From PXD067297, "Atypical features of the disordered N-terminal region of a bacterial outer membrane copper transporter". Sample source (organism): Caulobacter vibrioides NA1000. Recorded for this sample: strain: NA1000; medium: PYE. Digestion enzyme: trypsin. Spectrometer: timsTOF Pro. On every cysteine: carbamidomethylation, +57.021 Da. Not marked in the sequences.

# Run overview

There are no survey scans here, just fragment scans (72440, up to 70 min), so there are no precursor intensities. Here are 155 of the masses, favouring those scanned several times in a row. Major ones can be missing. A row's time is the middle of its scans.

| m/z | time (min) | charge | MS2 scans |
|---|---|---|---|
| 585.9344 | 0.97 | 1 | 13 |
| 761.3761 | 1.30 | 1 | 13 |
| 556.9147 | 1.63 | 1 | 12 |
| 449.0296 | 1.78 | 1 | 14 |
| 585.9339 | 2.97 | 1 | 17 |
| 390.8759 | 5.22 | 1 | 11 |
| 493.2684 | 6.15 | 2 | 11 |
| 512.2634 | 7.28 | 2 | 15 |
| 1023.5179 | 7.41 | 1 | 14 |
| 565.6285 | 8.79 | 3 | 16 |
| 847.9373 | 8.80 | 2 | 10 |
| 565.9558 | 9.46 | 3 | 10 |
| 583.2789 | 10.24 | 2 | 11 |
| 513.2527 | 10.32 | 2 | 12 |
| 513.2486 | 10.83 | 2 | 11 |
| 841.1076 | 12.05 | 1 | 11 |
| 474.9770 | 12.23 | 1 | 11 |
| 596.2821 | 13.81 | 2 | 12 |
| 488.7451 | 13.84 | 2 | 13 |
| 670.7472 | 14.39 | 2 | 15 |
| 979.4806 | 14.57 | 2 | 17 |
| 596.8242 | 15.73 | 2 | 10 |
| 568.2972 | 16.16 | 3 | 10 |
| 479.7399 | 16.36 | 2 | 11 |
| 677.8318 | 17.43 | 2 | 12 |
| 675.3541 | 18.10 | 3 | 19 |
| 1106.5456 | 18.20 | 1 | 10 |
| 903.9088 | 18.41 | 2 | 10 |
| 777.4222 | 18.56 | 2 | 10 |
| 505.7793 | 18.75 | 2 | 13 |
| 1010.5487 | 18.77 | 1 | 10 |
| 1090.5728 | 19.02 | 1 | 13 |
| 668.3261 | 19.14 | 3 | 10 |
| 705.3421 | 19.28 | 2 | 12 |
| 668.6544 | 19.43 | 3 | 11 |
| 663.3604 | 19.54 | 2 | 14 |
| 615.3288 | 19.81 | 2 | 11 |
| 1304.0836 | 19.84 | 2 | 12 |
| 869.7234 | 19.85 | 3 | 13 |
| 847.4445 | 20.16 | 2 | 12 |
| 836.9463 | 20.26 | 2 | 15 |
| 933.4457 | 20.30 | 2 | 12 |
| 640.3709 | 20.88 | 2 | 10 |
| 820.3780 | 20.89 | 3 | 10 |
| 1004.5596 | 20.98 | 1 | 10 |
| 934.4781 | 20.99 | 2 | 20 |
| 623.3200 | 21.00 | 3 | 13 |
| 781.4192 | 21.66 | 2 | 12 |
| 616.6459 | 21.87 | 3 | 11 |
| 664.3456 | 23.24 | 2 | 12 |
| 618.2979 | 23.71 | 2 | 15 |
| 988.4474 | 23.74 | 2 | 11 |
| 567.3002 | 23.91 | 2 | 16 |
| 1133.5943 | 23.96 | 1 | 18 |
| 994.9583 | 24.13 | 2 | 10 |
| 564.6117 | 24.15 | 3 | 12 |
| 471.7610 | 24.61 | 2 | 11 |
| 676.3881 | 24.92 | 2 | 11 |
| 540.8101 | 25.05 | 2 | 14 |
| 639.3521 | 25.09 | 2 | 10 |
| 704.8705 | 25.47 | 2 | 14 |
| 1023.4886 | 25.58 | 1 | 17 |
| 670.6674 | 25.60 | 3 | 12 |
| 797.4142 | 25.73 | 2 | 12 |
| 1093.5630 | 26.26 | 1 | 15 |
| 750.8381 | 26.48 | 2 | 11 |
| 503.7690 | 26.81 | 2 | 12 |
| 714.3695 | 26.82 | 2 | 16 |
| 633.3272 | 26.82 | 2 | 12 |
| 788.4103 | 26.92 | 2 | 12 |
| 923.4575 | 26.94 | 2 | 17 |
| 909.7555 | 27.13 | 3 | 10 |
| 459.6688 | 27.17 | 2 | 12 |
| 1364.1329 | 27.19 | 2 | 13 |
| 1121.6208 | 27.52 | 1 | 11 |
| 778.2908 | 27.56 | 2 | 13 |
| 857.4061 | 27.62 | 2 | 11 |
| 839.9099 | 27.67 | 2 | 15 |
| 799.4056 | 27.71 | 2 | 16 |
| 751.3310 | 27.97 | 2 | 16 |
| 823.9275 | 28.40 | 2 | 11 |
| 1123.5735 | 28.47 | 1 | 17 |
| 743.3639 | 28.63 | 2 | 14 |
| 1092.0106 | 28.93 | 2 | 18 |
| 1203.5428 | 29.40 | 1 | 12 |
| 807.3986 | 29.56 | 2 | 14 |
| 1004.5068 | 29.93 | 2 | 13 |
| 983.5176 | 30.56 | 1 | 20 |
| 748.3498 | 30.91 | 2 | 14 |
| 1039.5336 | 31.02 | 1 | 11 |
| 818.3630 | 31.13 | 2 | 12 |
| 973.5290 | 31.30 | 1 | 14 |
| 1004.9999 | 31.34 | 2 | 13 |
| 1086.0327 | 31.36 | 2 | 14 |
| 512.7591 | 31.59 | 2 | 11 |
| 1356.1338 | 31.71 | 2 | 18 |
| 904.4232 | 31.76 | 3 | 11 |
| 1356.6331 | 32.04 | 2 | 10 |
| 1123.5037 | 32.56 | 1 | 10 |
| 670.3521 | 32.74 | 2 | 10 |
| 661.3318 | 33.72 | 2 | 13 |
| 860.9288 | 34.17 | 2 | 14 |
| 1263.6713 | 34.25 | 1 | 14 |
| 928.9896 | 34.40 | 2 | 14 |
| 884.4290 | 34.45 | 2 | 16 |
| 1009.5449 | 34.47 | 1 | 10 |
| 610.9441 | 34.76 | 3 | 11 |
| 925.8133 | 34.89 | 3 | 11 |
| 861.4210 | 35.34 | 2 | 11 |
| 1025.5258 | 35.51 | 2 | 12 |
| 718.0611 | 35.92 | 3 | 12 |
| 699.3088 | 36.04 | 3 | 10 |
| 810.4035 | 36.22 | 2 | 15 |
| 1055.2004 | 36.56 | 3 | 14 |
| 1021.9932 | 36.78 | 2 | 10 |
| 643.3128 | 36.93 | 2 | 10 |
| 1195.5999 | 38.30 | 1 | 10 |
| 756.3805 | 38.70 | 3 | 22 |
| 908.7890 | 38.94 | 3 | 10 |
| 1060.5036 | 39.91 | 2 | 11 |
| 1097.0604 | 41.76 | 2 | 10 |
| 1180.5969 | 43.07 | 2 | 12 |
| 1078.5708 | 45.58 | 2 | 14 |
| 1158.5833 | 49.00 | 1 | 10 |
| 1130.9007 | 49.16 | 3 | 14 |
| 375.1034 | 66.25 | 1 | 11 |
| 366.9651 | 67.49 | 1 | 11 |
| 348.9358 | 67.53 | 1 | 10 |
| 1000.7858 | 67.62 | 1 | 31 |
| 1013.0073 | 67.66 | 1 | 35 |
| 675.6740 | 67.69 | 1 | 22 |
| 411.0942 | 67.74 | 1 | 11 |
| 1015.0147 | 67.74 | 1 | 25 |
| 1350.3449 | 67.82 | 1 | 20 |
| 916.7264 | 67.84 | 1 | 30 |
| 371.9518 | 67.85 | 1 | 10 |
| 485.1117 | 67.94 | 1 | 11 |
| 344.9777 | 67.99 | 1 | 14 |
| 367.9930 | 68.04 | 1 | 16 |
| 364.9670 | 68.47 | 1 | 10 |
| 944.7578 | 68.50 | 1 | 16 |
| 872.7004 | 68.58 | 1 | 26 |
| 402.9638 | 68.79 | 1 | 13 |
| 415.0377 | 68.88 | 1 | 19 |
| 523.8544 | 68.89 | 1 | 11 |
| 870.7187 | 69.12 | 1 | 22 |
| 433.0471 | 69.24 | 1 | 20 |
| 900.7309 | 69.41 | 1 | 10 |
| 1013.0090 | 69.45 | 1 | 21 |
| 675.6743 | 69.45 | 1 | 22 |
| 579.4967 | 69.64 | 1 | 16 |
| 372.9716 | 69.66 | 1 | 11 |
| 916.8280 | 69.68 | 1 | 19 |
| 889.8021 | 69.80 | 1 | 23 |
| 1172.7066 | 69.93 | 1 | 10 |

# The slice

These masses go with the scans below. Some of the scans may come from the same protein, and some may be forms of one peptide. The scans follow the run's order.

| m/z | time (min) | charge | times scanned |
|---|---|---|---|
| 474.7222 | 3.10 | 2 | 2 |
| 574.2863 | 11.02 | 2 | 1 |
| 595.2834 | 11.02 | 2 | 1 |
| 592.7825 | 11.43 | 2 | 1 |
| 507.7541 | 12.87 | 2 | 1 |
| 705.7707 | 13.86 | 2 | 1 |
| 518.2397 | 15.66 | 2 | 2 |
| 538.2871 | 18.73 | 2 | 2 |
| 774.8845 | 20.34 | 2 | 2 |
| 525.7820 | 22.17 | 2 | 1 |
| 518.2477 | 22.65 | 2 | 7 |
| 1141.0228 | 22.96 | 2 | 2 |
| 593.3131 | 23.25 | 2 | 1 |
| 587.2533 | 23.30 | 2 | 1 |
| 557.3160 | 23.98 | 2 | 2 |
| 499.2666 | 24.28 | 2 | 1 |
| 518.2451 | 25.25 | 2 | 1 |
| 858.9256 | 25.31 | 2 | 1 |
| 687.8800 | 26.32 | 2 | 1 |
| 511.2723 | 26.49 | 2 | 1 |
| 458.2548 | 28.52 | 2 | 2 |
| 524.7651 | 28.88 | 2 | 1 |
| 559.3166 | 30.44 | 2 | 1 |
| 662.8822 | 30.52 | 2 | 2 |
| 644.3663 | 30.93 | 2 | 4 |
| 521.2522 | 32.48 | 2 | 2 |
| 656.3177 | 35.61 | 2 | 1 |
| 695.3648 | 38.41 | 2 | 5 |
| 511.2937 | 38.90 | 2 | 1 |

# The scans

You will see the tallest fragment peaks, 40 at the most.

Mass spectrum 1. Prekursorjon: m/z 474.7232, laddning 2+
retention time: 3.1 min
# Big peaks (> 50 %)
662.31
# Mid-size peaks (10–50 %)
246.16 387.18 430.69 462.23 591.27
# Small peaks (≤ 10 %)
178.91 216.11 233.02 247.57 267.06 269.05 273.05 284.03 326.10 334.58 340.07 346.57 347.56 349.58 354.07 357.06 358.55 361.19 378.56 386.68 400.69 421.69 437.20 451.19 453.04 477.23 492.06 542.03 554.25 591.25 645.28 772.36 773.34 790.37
Identified fragments: 246.16 -> y2 +AR, 361.19 -> y3 +D, 462.23 -> y4 +T, 591.27 -> y5 +E, 662.31 -> y6 +A, 790.37 -> y7 +Q, 645.28 -> y6-NH3, 772.36 -> y7-H2O, 773.34 -> y7-NH3, 386.68 -> y7-H2O^2+, 387.18 -> y7-NH3^2+, 430.69 -> y8-NH3^2+
Interpretation: ASQAETDAR
Estimated probability: 99%

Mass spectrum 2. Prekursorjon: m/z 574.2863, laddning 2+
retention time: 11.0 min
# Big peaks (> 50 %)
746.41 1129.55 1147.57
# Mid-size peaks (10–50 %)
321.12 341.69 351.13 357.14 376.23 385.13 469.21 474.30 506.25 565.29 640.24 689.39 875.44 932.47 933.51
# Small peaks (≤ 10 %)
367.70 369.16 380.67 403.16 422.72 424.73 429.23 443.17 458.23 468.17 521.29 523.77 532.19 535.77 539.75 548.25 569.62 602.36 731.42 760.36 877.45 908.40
Identified fragments: 474.30 -> y4, 602.36 -> y5 +Q, 689.39 -> y6 +S, 746.41 -> y7 +G, 875.44 -> y8 +E, 932.47 -> y9 +G, 523.77 -> y10^2+ +N, 429.23 -> y8-H2O^2+, 458.23 -> y9-NH3^2+, 385.13 -> b4-NH3, 565.29 -> precursor-H2O^2+, 1147.57 -> precursor
Interpretation: TNGEGSQVTVR
Estimated probability: 99%

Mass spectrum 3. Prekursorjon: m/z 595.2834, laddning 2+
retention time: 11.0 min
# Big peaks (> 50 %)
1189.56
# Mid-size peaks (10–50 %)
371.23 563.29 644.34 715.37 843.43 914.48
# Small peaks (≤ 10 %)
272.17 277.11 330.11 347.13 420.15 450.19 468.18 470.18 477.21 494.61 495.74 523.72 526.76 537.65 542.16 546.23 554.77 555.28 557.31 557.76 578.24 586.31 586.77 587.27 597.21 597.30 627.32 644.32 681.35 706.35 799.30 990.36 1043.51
Identified fragments: 272.17 -> y2 +PR, 371.23 -> y3 +V, 557.31 -> y5 +GE, 644.34 -> y6 +S, 715.37 -> y7 +A, 843.43 -> y8 +Q, 914.48 -> y9 +A, 546.23 -> b5, 627.32 -> y6-NH3, 330.11 -> b3-NH3, 586.77 -> precursor-NH3^2+, 1189.56 -> precursor
Interpretation: M[+15.9949]QAQASGEVPR
Estimated probability: 99%

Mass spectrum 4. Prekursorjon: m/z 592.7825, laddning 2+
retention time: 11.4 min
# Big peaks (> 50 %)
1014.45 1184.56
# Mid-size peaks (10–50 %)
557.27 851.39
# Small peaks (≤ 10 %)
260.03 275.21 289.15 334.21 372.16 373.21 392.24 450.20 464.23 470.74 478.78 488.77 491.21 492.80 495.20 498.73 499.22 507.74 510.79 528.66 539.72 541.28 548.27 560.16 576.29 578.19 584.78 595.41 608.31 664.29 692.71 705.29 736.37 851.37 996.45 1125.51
Identified fragments: 275.21 -> y2 +KK, 608.31 -> y5 +SMD, 736.37 -> y6 +Q, 851.39 -> y7 +D, 1014.45 -> y8 +Y, 557.27 -> y9^2+ +V, 664.29 -> b6, 373.21 -> y3-NH3, 996.45 -> y8-H2O, 498.73 -> y8-H2O^2+, 499.22 -> y8-NH3^2+, 548.27 -> y9-H2O^2+, 1184.56 -> precursor
Interpretation: AVYDQSMDKK
Estimated probability: 99%

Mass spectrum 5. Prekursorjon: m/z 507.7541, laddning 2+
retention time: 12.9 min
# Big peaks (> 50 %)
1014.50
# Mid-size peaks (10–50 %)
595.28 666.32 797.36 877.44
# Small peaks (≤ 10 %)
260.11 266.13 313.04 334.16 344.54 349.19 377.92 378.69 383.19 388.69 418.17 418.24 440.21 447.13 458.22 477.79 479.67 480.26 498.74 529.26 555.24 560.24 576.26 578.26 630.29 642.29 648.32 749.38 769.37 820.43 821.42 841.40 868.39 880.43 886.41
Identified fragments: 749.38 -> y7, 820.43 -> y8 +A, 877.44 -> y9 +G, 266.13 -> b3 +HGA, 555.24 -> b6 +SMA, 797.36 -> b8 +EI, 868.39 -> b9 +A, 769.37 -> a8, 1014.50 -> precursor
Interpretation: HGASMAEIAK
Estimated probability: 99%

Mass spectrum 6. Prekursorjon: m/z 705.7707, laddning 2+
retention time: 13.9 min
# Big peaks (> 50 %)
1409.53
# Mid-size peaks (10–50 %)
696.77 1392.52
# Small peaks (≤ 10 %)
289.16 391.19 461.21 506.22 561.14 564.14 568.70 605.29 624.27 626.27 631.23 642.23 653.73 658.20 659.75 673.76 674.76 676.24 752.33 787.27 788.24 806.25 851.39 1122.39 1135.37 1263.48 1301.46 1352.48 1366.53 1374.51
Identified fragments: none
Interpretation: no confident match

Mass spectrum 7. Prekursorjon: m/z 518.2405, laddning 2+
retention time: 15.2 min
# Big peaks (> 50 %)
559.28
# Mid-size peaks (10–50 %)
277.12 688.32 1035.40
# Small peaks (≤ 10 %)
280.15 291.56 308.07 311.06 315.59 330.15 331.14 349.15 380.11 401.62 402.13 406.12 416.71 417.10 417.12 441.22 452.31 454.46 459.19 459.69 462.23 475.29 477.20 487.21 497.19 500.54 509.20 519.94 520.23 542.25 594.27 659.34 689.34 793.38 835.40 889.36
Identified fragments: 462.23 -> y4, 559.28 -> y5 +P, 280.15 -> y5^2+, 688.32 -> y6 +E, 835.40 -> y7 +F, 477.20 -> b4, 542.25 -> y5-NH3, 330.15 -> b3-H2O, 459.19 -> b4-H2O, 277.12 -> internal-FE
Interpretation: EAFEPGETR
Estimated probability: 98%

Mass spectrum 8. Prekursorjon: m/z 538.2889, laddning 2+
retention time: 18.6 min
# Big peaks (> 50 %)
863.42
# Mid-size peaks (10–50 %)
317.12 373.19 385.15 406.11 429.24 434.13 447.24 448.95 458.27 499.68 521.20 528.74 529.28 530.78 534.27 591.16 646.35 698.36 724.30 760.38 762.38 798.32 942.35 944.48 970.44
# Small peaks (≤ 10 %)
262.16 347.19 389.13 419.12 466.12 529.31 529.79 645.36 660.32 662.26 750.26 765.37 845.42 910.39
Identified fragments: 262.16 -> y2 +SR, 447.24 -> y4 +NA, 534.27 -> y5 +S, 762.38 -> y7 +DI, 863.42 -> y8 +T, 429.24 -> b4, 845.42 -> y8-H2O, 944.48 -> y9-H2O, 529.28 -> precursor-H2O^2+, 529.79 -> precursor-NH3^2+
Interpretation: LVTDISNASR
Estimated probability: 99%

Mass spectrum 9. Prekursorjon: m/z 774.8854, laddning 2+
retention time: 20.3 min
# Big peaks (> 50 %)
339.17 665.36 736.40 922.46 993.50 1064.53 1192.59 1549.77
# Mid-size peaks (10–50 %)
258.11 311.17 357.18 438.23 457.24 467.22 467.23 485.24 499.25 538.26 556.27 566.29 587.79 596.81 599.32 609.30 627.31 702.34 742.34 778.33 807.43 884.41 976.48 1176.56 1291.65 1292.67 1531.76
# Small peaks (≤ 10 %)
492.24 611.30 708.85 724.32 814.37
Identified fragments: 438.23 -> y3 +QYK, 566.29 -> y4 +Q, 665.36 -> y5 +V, 736.40 -> y6 +A, 807.43 -> y7 +A, 922.46 -> y8 +D, 993.50 -> y9 +A, 1064.53 -> y10 +A, 1192.59 -> y11 +Q, 596.81 -> y11^2+, 1291.65 -> y12 +V, 258.11 -> b2 +EQ, 357.18 -> b3 +V, 485.24 -> b4 +Q, 556.27 -> b5 +A, 627.31 -> b6 +A, 742.34 -> b7 +D, 884.41 -> b9 +AA, 976.48 -> y9-NH3, 587.79 -> y11-H2O^2+, 339.17 -> b3-H2O, 467.23 -> b4-H2O, 538.26 -> b5-H2O, 609.30 -> b6-H2O, 724.32 -> b7-H2O, 457.24 -> a4
Interpretation: EQVQAADAAVQQYK
Estimated probability: 99%

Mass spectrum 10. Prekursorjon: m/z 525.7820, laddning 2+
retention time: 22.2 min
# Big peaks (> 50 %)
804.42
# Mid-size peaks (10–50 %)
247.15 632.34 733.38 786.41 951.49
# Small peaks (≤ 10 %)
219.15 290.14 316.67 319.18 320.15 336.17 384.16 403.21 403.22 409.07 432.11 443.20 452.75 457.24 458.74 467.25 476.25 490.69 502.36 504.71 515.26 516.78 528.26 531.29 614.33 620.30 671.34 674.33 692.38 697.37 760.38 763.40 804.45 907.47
Identified fragments: 290.14 -> y2 +DR, 403.22 -> y3 +L, 531.29 -> y4 +Q, 632.34 -> y5 +T, 316.67 -> y5^2+, 733.38 -> y6 +T, 804.42 -> y7 +A, 951.49 -> y8 +F, 476.25 -> y8^2+, 247.15 -> b2 +VF, 614.33 -> y5-H2O, 786.41 -> y7-H2O, 467.25 -> y8-H2O^2+, 219.15 -> a2, 516.78 -> precursor-H2O^2+
Interpretation: VFATTQLDR
Estimated probability: 99%

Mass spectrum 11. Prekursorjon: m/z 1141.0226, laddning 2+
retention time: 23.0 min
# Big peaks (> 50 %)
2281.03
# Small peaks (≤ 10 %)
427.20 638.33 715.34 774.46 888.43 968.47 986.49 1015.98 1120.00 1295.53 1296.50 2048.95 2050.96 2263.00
Identified fragments: 1295.53 -> y14, 2048.95 -> y22, 715.34 -> b7, 986.49 -> b10 +ATV, 1015.98 -> y22-H2O^2+, 968.47 -> b10-H2O, 2281.03 -> precursor
Interpretation: TMPTANVATVGGDQSSDTAGGTSR
Estimated probability: 60%

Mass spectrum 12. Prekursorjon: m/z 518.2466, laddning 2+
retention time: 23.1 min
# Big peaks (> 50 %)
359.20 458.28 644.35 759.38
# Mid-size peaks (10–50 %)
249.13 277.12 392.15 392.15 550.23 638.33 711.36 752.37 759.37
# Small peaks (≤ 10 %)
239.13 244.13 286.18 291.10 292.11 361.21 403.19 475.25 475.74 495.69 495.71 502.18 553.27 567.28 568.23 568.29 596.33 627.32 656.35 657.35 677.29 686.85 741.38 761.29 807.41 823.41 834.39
Identified fragments: none
Interpretation: unassigned

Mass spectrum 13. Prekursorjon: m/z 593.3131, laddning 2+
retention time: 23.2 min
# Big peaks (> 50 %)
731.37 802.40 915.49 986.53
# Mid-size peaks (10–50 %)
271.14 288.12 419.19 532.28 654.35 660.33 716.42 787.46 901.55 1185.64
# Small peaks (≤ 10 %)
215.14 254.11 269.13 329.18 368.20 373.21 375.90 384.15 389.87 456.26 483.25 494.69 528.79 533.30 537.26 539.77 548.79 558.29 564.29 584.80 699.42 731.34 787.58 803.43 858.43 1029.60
Identified fragments: 419.19 -> y3 +EDR, 532.28 -> y4 +L, 660.33 -> y5 +Q, 731.37 -> y6 +A, 802.40 -> y7 +A, 915.49 -> y8 +L, 986.53 -> y9 +A, 271.14 -> b3 +AQA, 654.35 -> b7, 548.79 -> y10-H2O^2+, 254.11 -> b3-NH3, 584.80 -> precursor-NH3^2+
Interpretation: AQALAAQLEDR
Estimated probability: 99%

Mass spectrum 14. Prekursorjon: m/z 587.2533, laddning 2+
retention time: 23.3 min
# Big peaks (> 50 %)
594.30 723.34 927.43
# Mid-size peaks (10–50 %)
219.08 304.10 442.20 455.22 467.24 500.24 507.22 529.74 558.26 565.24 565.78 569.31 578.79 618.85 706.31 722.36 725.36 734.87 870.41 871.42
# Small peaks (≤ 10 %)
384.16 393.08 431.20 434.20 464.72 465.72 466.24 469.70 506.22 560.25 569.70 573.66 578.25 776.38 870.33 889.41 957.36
Identified fragments: 466.24 -> y3 +QYR, 594.30 -> y4 +Q, 723.34 -> y5 +E, 870.41 -> y6 +F, 927.43 -> y7 +G, 529.74 -> y8^2+ +M, 304.10 -> b3 +DMG, 706.31 -> y5-NH3, 219.08 -> a2, 578.25 -> precursor-H2O^2+
Interpretation: DMGFEQQYR
Estimated probability: 99%

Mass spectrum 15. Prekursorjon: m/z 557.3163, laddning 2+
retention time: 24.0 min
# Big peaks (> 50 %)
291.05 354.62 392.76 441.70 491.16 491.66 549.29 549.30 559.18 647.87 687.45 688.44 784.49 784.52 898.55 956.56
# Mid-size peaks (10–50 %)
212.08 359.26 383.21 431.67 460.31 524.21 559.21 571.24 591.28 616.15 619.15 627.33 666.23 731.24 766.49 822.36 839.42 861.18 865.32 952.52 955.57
Identified fragments: 359.26 -> y3 +LVK, 460.31 -> y4 +T, 687.45 -> y6 +NL, 784.49 -> y7 +P, 392.76 -> y7^2+, 898.55 -> y8 +N, 955.57 -> y9 +G, 766.49 -> y7-H2O, 524.21 -> b6-NH3
Interpretation: TGGNPNLTLVK
Estimated probability: 99%

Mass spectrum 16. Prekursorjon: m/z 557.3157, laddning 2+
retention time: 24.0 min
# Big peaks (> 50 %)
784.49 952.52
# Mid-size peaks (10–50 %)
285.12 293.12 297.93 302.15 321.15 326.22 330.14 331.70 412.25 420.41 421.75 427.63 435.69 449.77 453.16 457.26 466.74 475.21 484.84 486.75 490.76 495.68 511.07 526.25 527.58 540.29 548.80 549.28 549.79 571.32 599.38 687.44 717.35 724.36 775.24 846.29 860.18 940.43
Identified fragments: 687.44 -> y6, 784.49 -> y7 +P, 449.77 -> y8^2+ +N, 330.14 -> b4, 548.80 -> precursor-NH3^2+
Interpretation: TGGNPNLTLVK
Estimated probability: 90%

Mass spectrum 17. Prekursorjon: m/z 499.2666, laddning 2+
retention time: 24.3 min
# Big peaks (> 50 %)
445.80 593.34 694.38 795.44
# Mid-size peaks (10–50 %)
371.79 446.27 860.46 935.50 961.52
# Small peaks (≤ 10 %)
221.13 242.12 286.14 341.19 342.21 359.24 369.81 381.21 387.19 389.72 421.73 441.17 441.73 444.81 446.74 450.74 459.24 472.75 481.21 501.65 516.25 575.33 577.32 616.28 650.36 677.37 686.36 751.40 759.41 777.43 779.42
Identified fragments: 359.24 -> y3 +LAR, 446.27 -> y4 +S, 593.34 -> y5 +F, 694.38 -> y6 +T, 795.44 -> y7 +T, 342.21 -> y3-NH3, 575.33 -> y5-H2O, 677.37 -> y6-NH3, 286.14 -> b3-H2O, 387.19 -> b4-H2O
Interpretation: TTTTFSLAR
Estimated probability: 99%

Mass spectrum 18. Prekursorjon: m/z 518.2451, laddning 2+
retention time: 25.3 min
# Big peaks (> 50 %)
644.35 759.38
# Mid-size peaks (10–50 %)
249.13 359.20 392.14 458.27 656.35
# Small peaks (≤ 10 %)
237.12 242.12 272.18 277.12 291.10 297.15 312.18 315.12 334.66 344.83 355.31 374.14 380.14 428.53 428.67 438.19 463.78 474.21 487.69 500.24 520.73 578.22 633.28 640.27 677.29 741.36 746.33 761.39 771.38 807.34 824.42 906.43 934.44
Identified fragments: 272.18 -> y2 +PR, 359.20 -> y3 +S, 644.35 -> y5 +ER, 759.38 -> y6 +D, 277.12 -> b2 +FE, 392.14 -> b3 +D, 677.29 -> b5 +ER, 741.36 -> y6-H2O, 374.14 -> b3-H2O, 249.13 -> a2
Interpretation: FEDERSPR
Estimated probability: 80%

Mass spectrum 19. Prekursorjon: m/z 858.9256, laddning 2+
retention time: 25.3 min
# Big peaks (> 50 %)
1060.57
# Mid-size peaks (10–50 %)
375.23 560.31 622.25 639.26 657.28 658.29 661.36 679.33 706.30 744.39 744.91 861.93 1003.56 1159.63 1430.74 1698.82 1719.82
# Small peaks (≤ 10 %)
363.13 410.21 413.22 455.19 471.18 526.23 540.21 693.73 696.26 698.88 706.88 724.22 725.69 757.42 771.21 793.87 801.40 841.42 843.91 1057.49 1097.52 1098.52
Identified fragments: 375.23 -> y3 +TVR, 560.31 -> y5 +NA, 661.36 -> y6 +T, 1003.56 -> y10, 1060.57 -> y11 +G, 1159.63 -> y12 +V, 1430.74 -> y15 +PSS, 744.39 -> y16^2+ +G, 801.40 -> y17^2+ +N, 471.18 -> b5, 657.28 -> b7 +SV, 757.42 -> y7-NH3, 706.88 -> y15-H2O^2+, 540.21 -> b6-H2O, 639.26 -> b7-H2O
Interpretation: DNGPSSVGGTAITNATVR
Estimated probability: 99%

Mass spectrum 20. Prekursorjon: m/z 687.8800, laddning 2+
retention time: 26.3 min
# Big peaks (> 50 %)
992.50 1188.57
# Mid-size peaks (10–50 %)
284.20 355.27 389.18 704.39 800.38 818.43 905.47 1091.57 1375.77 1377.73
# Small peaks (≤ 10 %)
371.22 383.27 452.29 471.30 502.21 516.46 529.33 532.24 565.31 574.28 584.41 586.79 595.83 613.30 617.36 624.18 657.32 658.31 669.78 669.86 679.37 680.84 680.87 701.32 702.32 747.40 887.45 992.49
Identified fragments: 617.36 -> y5, 704.39 -> y6 +S, 818.43 -> y7 +N, 905.47 -> y8 +S, 992.50 -> y9 +S, 1091.57 -> y10 +V, 595.83 -> y11^2+ +V, 284.20 -> b3 +IAV, 383.27 -> b4 +V, 887.45 -> b9, 471.30 -> y4-NH3, 452.29 -> b5-H2O, 355.27 -> a4, 679.37 -> precursor-NH3^2+
Interpretation: IAVVSSNSETVIR
Estimated probability: 99%

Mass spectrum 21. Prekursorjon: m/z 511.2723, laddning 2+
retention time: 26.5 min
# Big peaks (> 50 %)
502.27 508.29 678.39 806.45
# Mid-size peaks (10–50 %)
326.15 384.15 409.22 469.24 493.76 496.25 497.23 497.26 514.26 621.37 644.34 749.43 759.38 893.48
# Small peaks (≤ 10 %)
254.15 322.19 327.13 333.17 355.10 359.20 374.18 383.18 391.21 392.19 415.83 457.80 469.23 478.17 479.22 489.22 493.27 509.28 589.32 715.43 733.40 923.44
Identified fragments: 322.19 -> y2 +FR, 409.22 -> y3 +S, 508.29 -> y4 +V, 621.37 -> y5 +L, 678.39 -> y6 +G, 749.43 -> y7 +A, 806.45 -> y8 +G, 893.48 -> y9 +S, 514.26 -> b6, 391.21 -> y3-H2O, 392.19 -> y3-NH3, 326.15 -> b4-H2O, 327.13 -> b4-NH3, 384.15 -> b5-NH3, 496.25 -> b6-H2O, 497.23 -> b6-NH3, 502.27 -> precursor-H2O^2+
Interpretation: QSGAGLVSFR
Estimated probability: 99%

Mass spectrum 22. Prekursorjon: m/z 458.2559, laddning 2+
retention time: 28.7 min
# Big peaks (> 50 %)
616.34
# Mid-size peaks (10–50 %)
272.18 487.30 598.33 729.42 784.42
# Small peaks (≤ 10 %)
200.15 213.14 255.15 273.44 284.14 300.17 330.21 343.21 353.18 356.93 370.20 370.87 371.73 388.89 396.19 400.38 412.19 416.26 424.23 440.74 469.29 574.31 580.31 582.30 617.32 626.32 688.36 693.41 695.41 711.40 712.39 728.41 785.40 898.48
Identified fragments: 416.26 -> y4, 487.30 -> y5 +A, 616.34 -> y6 +E, 729.42 -> y7 +L, 300.17 -> b2 +WL, 598.33 -> y6-H2O, 712.39 -> y7-NH3, 272.18 -> a2
Interpretation: WLEAGLAR
Estimated probability: 99%

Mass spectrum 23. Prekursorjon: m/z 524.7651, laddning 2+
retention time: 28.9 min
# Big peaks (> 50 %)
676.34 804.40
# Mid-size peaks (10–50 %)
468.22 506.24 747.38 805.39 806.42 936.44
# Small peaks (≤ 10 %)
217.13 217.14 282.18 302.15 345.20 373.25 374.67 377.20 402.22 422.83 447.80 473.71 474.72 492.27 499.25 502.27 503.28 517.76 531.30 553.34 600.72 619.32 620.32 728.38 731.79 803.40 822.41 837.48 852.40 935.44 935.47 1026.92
Identified fragments: 506.24 -> y4, 619.32 -> y5 +L, 676.34 -> y6 +G, 747.38 -> y7 +A, 804.40 -> y8 +G, 935.44 -> y9 +M, 468.22 -> y9^2+, 302.15 -> b3 +LMG, 217.14 -> a2
Interpretation: LMGAGLEAMR
Estimated probability: 98%

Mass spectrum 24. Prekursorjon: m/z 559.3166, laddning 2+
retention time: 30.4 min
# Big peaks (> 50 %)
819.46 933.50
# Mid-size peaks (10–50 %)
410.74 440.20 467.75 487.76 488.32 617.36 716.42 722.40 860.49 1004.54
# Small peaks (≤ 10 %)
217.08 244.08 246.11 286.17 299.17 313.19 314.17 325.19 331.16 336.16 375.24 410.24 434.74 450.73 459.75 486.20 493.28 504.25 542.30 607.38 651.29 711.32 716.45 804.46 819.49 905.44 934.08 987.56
Identified fragments: 607.38 -> y5, 722.40 -> y6 +D, 819.46 -> y7 +P, 933.50 -> y8 +N, 1004.54 -> y9 +A, 299.17 -> b3 +LAN
Interpretation: LANPDLALYK
Estimated probability: 99%

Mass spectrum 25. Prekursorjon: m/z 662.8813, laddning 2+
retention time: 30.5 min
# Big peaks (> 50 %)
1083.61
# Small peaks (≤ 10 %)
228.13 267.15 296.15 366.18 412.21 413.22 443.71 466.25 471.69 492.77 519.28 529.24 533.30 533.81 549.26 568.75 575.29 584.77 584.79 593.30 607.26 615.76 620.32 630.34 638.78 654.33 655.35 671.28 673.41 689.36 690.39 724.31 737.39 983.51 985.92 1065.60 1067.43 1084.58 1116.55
Identified fragments: 1083.61 -> y12, 1065.60 -> y12-H2O, 533.30 -> y12-H2O^2+, 228.13 -> internal-GGI
Interpretation: AAVPSGGIGAAINVK
Estimated probability: 60%

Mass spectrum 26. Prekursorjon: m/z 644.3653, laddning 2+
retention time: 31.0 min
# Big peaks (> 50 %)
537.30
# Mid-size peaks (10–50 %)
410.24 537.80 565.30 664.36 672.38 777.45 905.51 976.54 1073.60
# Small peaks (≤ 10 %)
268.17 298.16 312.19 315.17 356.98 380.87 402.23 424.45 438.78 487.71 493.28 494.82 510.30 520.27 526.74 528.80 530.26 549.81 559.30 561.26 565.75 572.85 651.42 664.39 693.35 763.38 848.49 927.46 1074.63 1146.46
Identified fragments: 402.23 -> y4, 565.30 -> y5 +Y, 664.36 -> y6 +V, 777.45 -> y7 +I, 848.49 -> y8 +A, 905.51 -> y9 +G, 976.54 -> y10 +A, 1073.60 -> y11 +P, 537.30 -> y11^2+, 312.19 -> b3 +TLP, 493.28 -> b6-H2O, 410.24 -> internal-PAGAI
Interpretation: TLPAGAIVYPTGK
Estimated probability: 99%

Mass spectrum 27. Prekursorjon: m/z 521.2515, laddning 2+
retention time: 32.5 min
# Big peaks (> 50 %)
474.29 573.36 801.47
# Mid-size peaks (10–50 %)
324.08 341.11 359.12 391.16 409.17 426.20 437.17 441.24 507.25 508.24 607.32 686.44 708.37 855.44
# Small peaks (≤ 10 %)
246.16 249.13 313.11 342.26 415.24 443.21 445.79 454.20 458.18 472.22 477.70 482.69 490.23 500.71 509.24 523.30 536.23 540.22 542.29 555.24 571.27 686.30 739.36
Identified fragments: 246.16 -> y2 +AR, 508.24 -> y4 +FD, 607.32 -> y5 +V, 708.37 -> y6 +T, 855.44 -> y7 +F, 490.23 -> y4-H2O
Interpretation: GEFTVFDAR
Estimated probability: 90%

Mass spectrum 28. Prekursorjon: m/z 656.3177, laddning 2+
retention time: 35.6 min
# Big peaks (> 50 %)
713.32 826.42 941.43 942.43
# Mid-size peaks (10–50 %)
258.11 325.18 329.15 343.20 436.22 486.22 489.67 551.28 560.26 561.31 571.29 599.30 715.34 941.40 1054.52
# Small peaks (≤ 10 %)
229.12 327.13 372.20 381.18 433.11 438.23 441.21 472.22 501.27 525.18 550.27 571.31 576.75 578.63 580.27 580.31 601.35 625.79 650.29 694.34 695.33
Identified fragments: 436.22 -> y4, 550.27 -> y5 +N, 713.32 -> y6 +Y, 941.43 -> y8 +DL, 1054.52 -> y9 +I, 258.11 -> b3 +ADA, 486.22 -> b5 +ID, 599.30 -> b6 +L, 571.31 -> a6
Interpretation: ADAIDLYNAMSK
Estimated probability: 99%

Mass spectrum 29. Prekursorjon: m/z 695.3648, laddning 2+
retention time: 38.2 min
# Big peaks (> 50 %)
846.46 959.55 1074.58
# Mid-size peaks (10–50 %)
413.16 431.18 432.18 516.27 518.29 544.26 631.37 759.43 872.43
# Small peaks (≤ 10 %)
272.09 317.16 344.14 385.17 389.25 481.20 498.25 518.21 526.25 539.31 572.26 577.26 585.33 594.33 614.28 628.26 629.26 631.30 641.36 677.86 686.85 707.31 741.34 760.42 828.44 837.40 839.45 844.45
Identified fragments: none
Interpretation: unidentified

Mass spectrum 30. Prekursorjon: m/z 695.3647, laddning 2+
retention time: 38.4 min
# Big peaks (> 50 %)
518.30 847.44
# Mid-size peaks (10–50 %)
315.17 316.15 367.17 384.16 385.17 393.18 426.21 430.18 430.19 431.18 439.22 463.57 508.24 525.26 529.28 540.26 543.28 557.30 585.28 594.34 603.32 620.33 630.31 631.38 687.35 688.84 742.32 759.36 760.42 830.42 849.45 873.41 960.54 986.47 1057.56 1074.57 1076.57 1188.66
Identified fragments: none
Interpretation: unassigned

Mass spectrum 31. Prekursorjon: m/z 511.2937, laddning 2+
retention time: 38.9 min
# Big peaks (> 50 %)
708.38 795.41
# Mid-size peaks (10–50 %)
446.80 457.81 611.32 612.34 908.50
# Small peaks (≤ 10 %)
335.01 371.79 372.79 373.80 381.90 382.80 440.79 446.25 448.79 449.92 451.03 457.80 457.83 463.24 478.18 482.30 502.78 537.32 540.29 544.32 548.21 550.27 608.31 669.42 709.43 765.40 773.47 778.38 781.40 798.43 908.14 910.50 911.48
Identified fragments: 540.29 -> y4, 708.38 -> y6 +PA, 795.41 -> y7 +S, 908.50 -> y8 +L, 778.38 -> y7-NH3, 502.78 -> precursor-NH3^2+
Interpretation: ILSPAFFAR
Estimated probability: 99%

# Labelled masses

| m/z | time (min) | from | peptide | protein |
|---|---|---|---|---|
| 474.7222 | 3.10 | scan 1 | ASQAETDAR | non-specific protein-tyrosine kinase (A0A0H3C4L4) |
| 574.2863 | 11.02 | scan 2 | TNGEGSQVTVR | TonB-dependent receptor (A0A0H3C6D0) |
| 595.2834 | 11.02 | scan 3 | M[+15.9949]QAQASGEVPR | Curli production assembly/transport component csgg (A0A0H3CBG3) |
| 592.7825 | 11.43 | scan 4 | AVYDQSMDKK | TonB-dependent receptor (A0A0H3C6D0) |
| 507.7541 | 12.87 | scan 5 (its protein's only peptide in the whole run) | HGASMAEIAK | tipR (rests on one peptide) |
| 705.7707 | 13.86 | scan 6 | unknown | - |
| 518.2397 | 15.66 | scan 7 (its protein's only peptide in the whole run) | EAFEPGETR | Amino acid efflux permease (A0A0H3C6Z1) (rests on one peptide) |
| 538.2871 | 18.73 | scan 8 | LVTDISNASR | chvG |
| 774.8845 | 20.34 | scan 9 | EQVQAADAAVQQYK | non-specific protein-tyrosine kinase (A0A0H3C4L4) |
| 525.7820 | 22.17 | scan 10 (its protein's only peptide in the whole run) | VFATTQLDR | Pycsar effector protein domain-containing protein (A0A0H3CBI7) (rests on one peptide) |
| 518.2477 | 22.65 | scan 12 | unknown | - |
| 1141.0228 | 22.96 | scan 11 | TMPTANVATVGGDQSSDTAGGTSR (uncertain) | TonB-dependent receptor (A0A0H3C6D0), if the peptide is right |
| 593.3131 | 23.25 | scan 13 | AQALAAQLEDR | pflI |
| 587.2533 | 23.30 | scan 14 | DMGFEQQYR | TonB-dependent receptor (A0A0H3C6D0) |
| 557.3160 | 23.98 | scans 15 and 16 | TGGNPNLTLVK | TonB-dependent receptor (A0A0H3C7N2) |
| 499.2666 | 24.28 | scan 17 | TTTTFSLAR | non-specific protein-tyrosine kinase (A0A0H3C4L4) |
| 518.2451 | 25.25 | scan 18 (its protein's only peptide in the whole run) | FEDERSPR (uncertain) | uxaC, if the peptide is right (rests on one peptide) |
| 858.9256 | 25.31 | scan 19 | DNGPSSVGGTAITNATVR | TonB-dependent receptor (A0A0H3C7N2) |
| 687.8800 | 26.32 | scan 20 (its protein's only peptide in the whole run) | IAVVSSNSETVIR | GPH-family phosphatase (A0A0H3C789) (rests on one peptide) |
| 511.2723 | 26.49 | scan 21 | QSGAGLVSFR | TonB-dependent receptor (A0A0H3C6D0) |
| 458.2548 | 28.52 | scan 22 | WLEAGLAR | Glutathione S-transferase (A0A0H3C976) |
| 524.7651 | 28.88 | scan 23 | LMGAGLEAMR | Uncharacterized protein (A0A0H3CB51) |
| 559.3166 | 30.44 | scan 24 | LANPDLALYK | Zinc ribbon domain protein (A0A0H3CA43) |
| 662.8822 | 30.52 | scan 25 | AAVPSGGIGAAINVK (uncertain) | TonB-dependent receptor (A0A0H3C6D0), if the peptide is right |
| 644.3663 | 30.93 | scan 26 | TLPAGAIVYPTGK | Curli production assembly/transport component csgg (A0A0H3CBG3) |
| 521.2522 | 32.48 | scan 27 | GEFTVFDAR | mviN |
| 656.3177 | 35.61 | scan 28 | ADAIDLYNAMSK | TonB-dependent receptor (A0A0H3C6D0) |
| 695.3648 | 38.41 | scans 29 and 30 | unknown | - |
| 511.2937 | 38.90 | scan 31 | ILSPAFFAR | mviN |

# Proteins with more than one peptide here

- Scans 1, 9 and 17: 3 peptides of non-specific protein-tyrosine kinase (CCNA_00163, A0A0H3C4L4). These scans cover residues 228-241, 271-279 and 557-565 of its 739 residues.
- Scans 2, 4, 14, 21 and 28: 5 peptides of TonB-dependent receptor (CCNA_01051, A0A0H3C6D0). These scans cover residues 94-104, 198-207, 376-384 and 565-586 of its 1035 residues. Scans 11 and 25 may belong here too.
- Scans 3 and 26: 2 peptides of Curli production assembly/transport component csgg (CCNA_02207, A0A0H3CBG3). These scans cover residues 34-44 and 277-289 of its 316 residues.
- Scans 15, 16 and 19: 2 peptides of TonB-dependent receptor (CCNA_01886, A0A0H3C7N2). These scans cover residues 329-346 and 773-783 of its 966 residues.
- Scans 27 and 31: 2 peptides of Probable lipid II flippase MurJ (mviN, A0A0H3C4E4). These scans cover residues 338-346 and 367-375 of its 520 residues.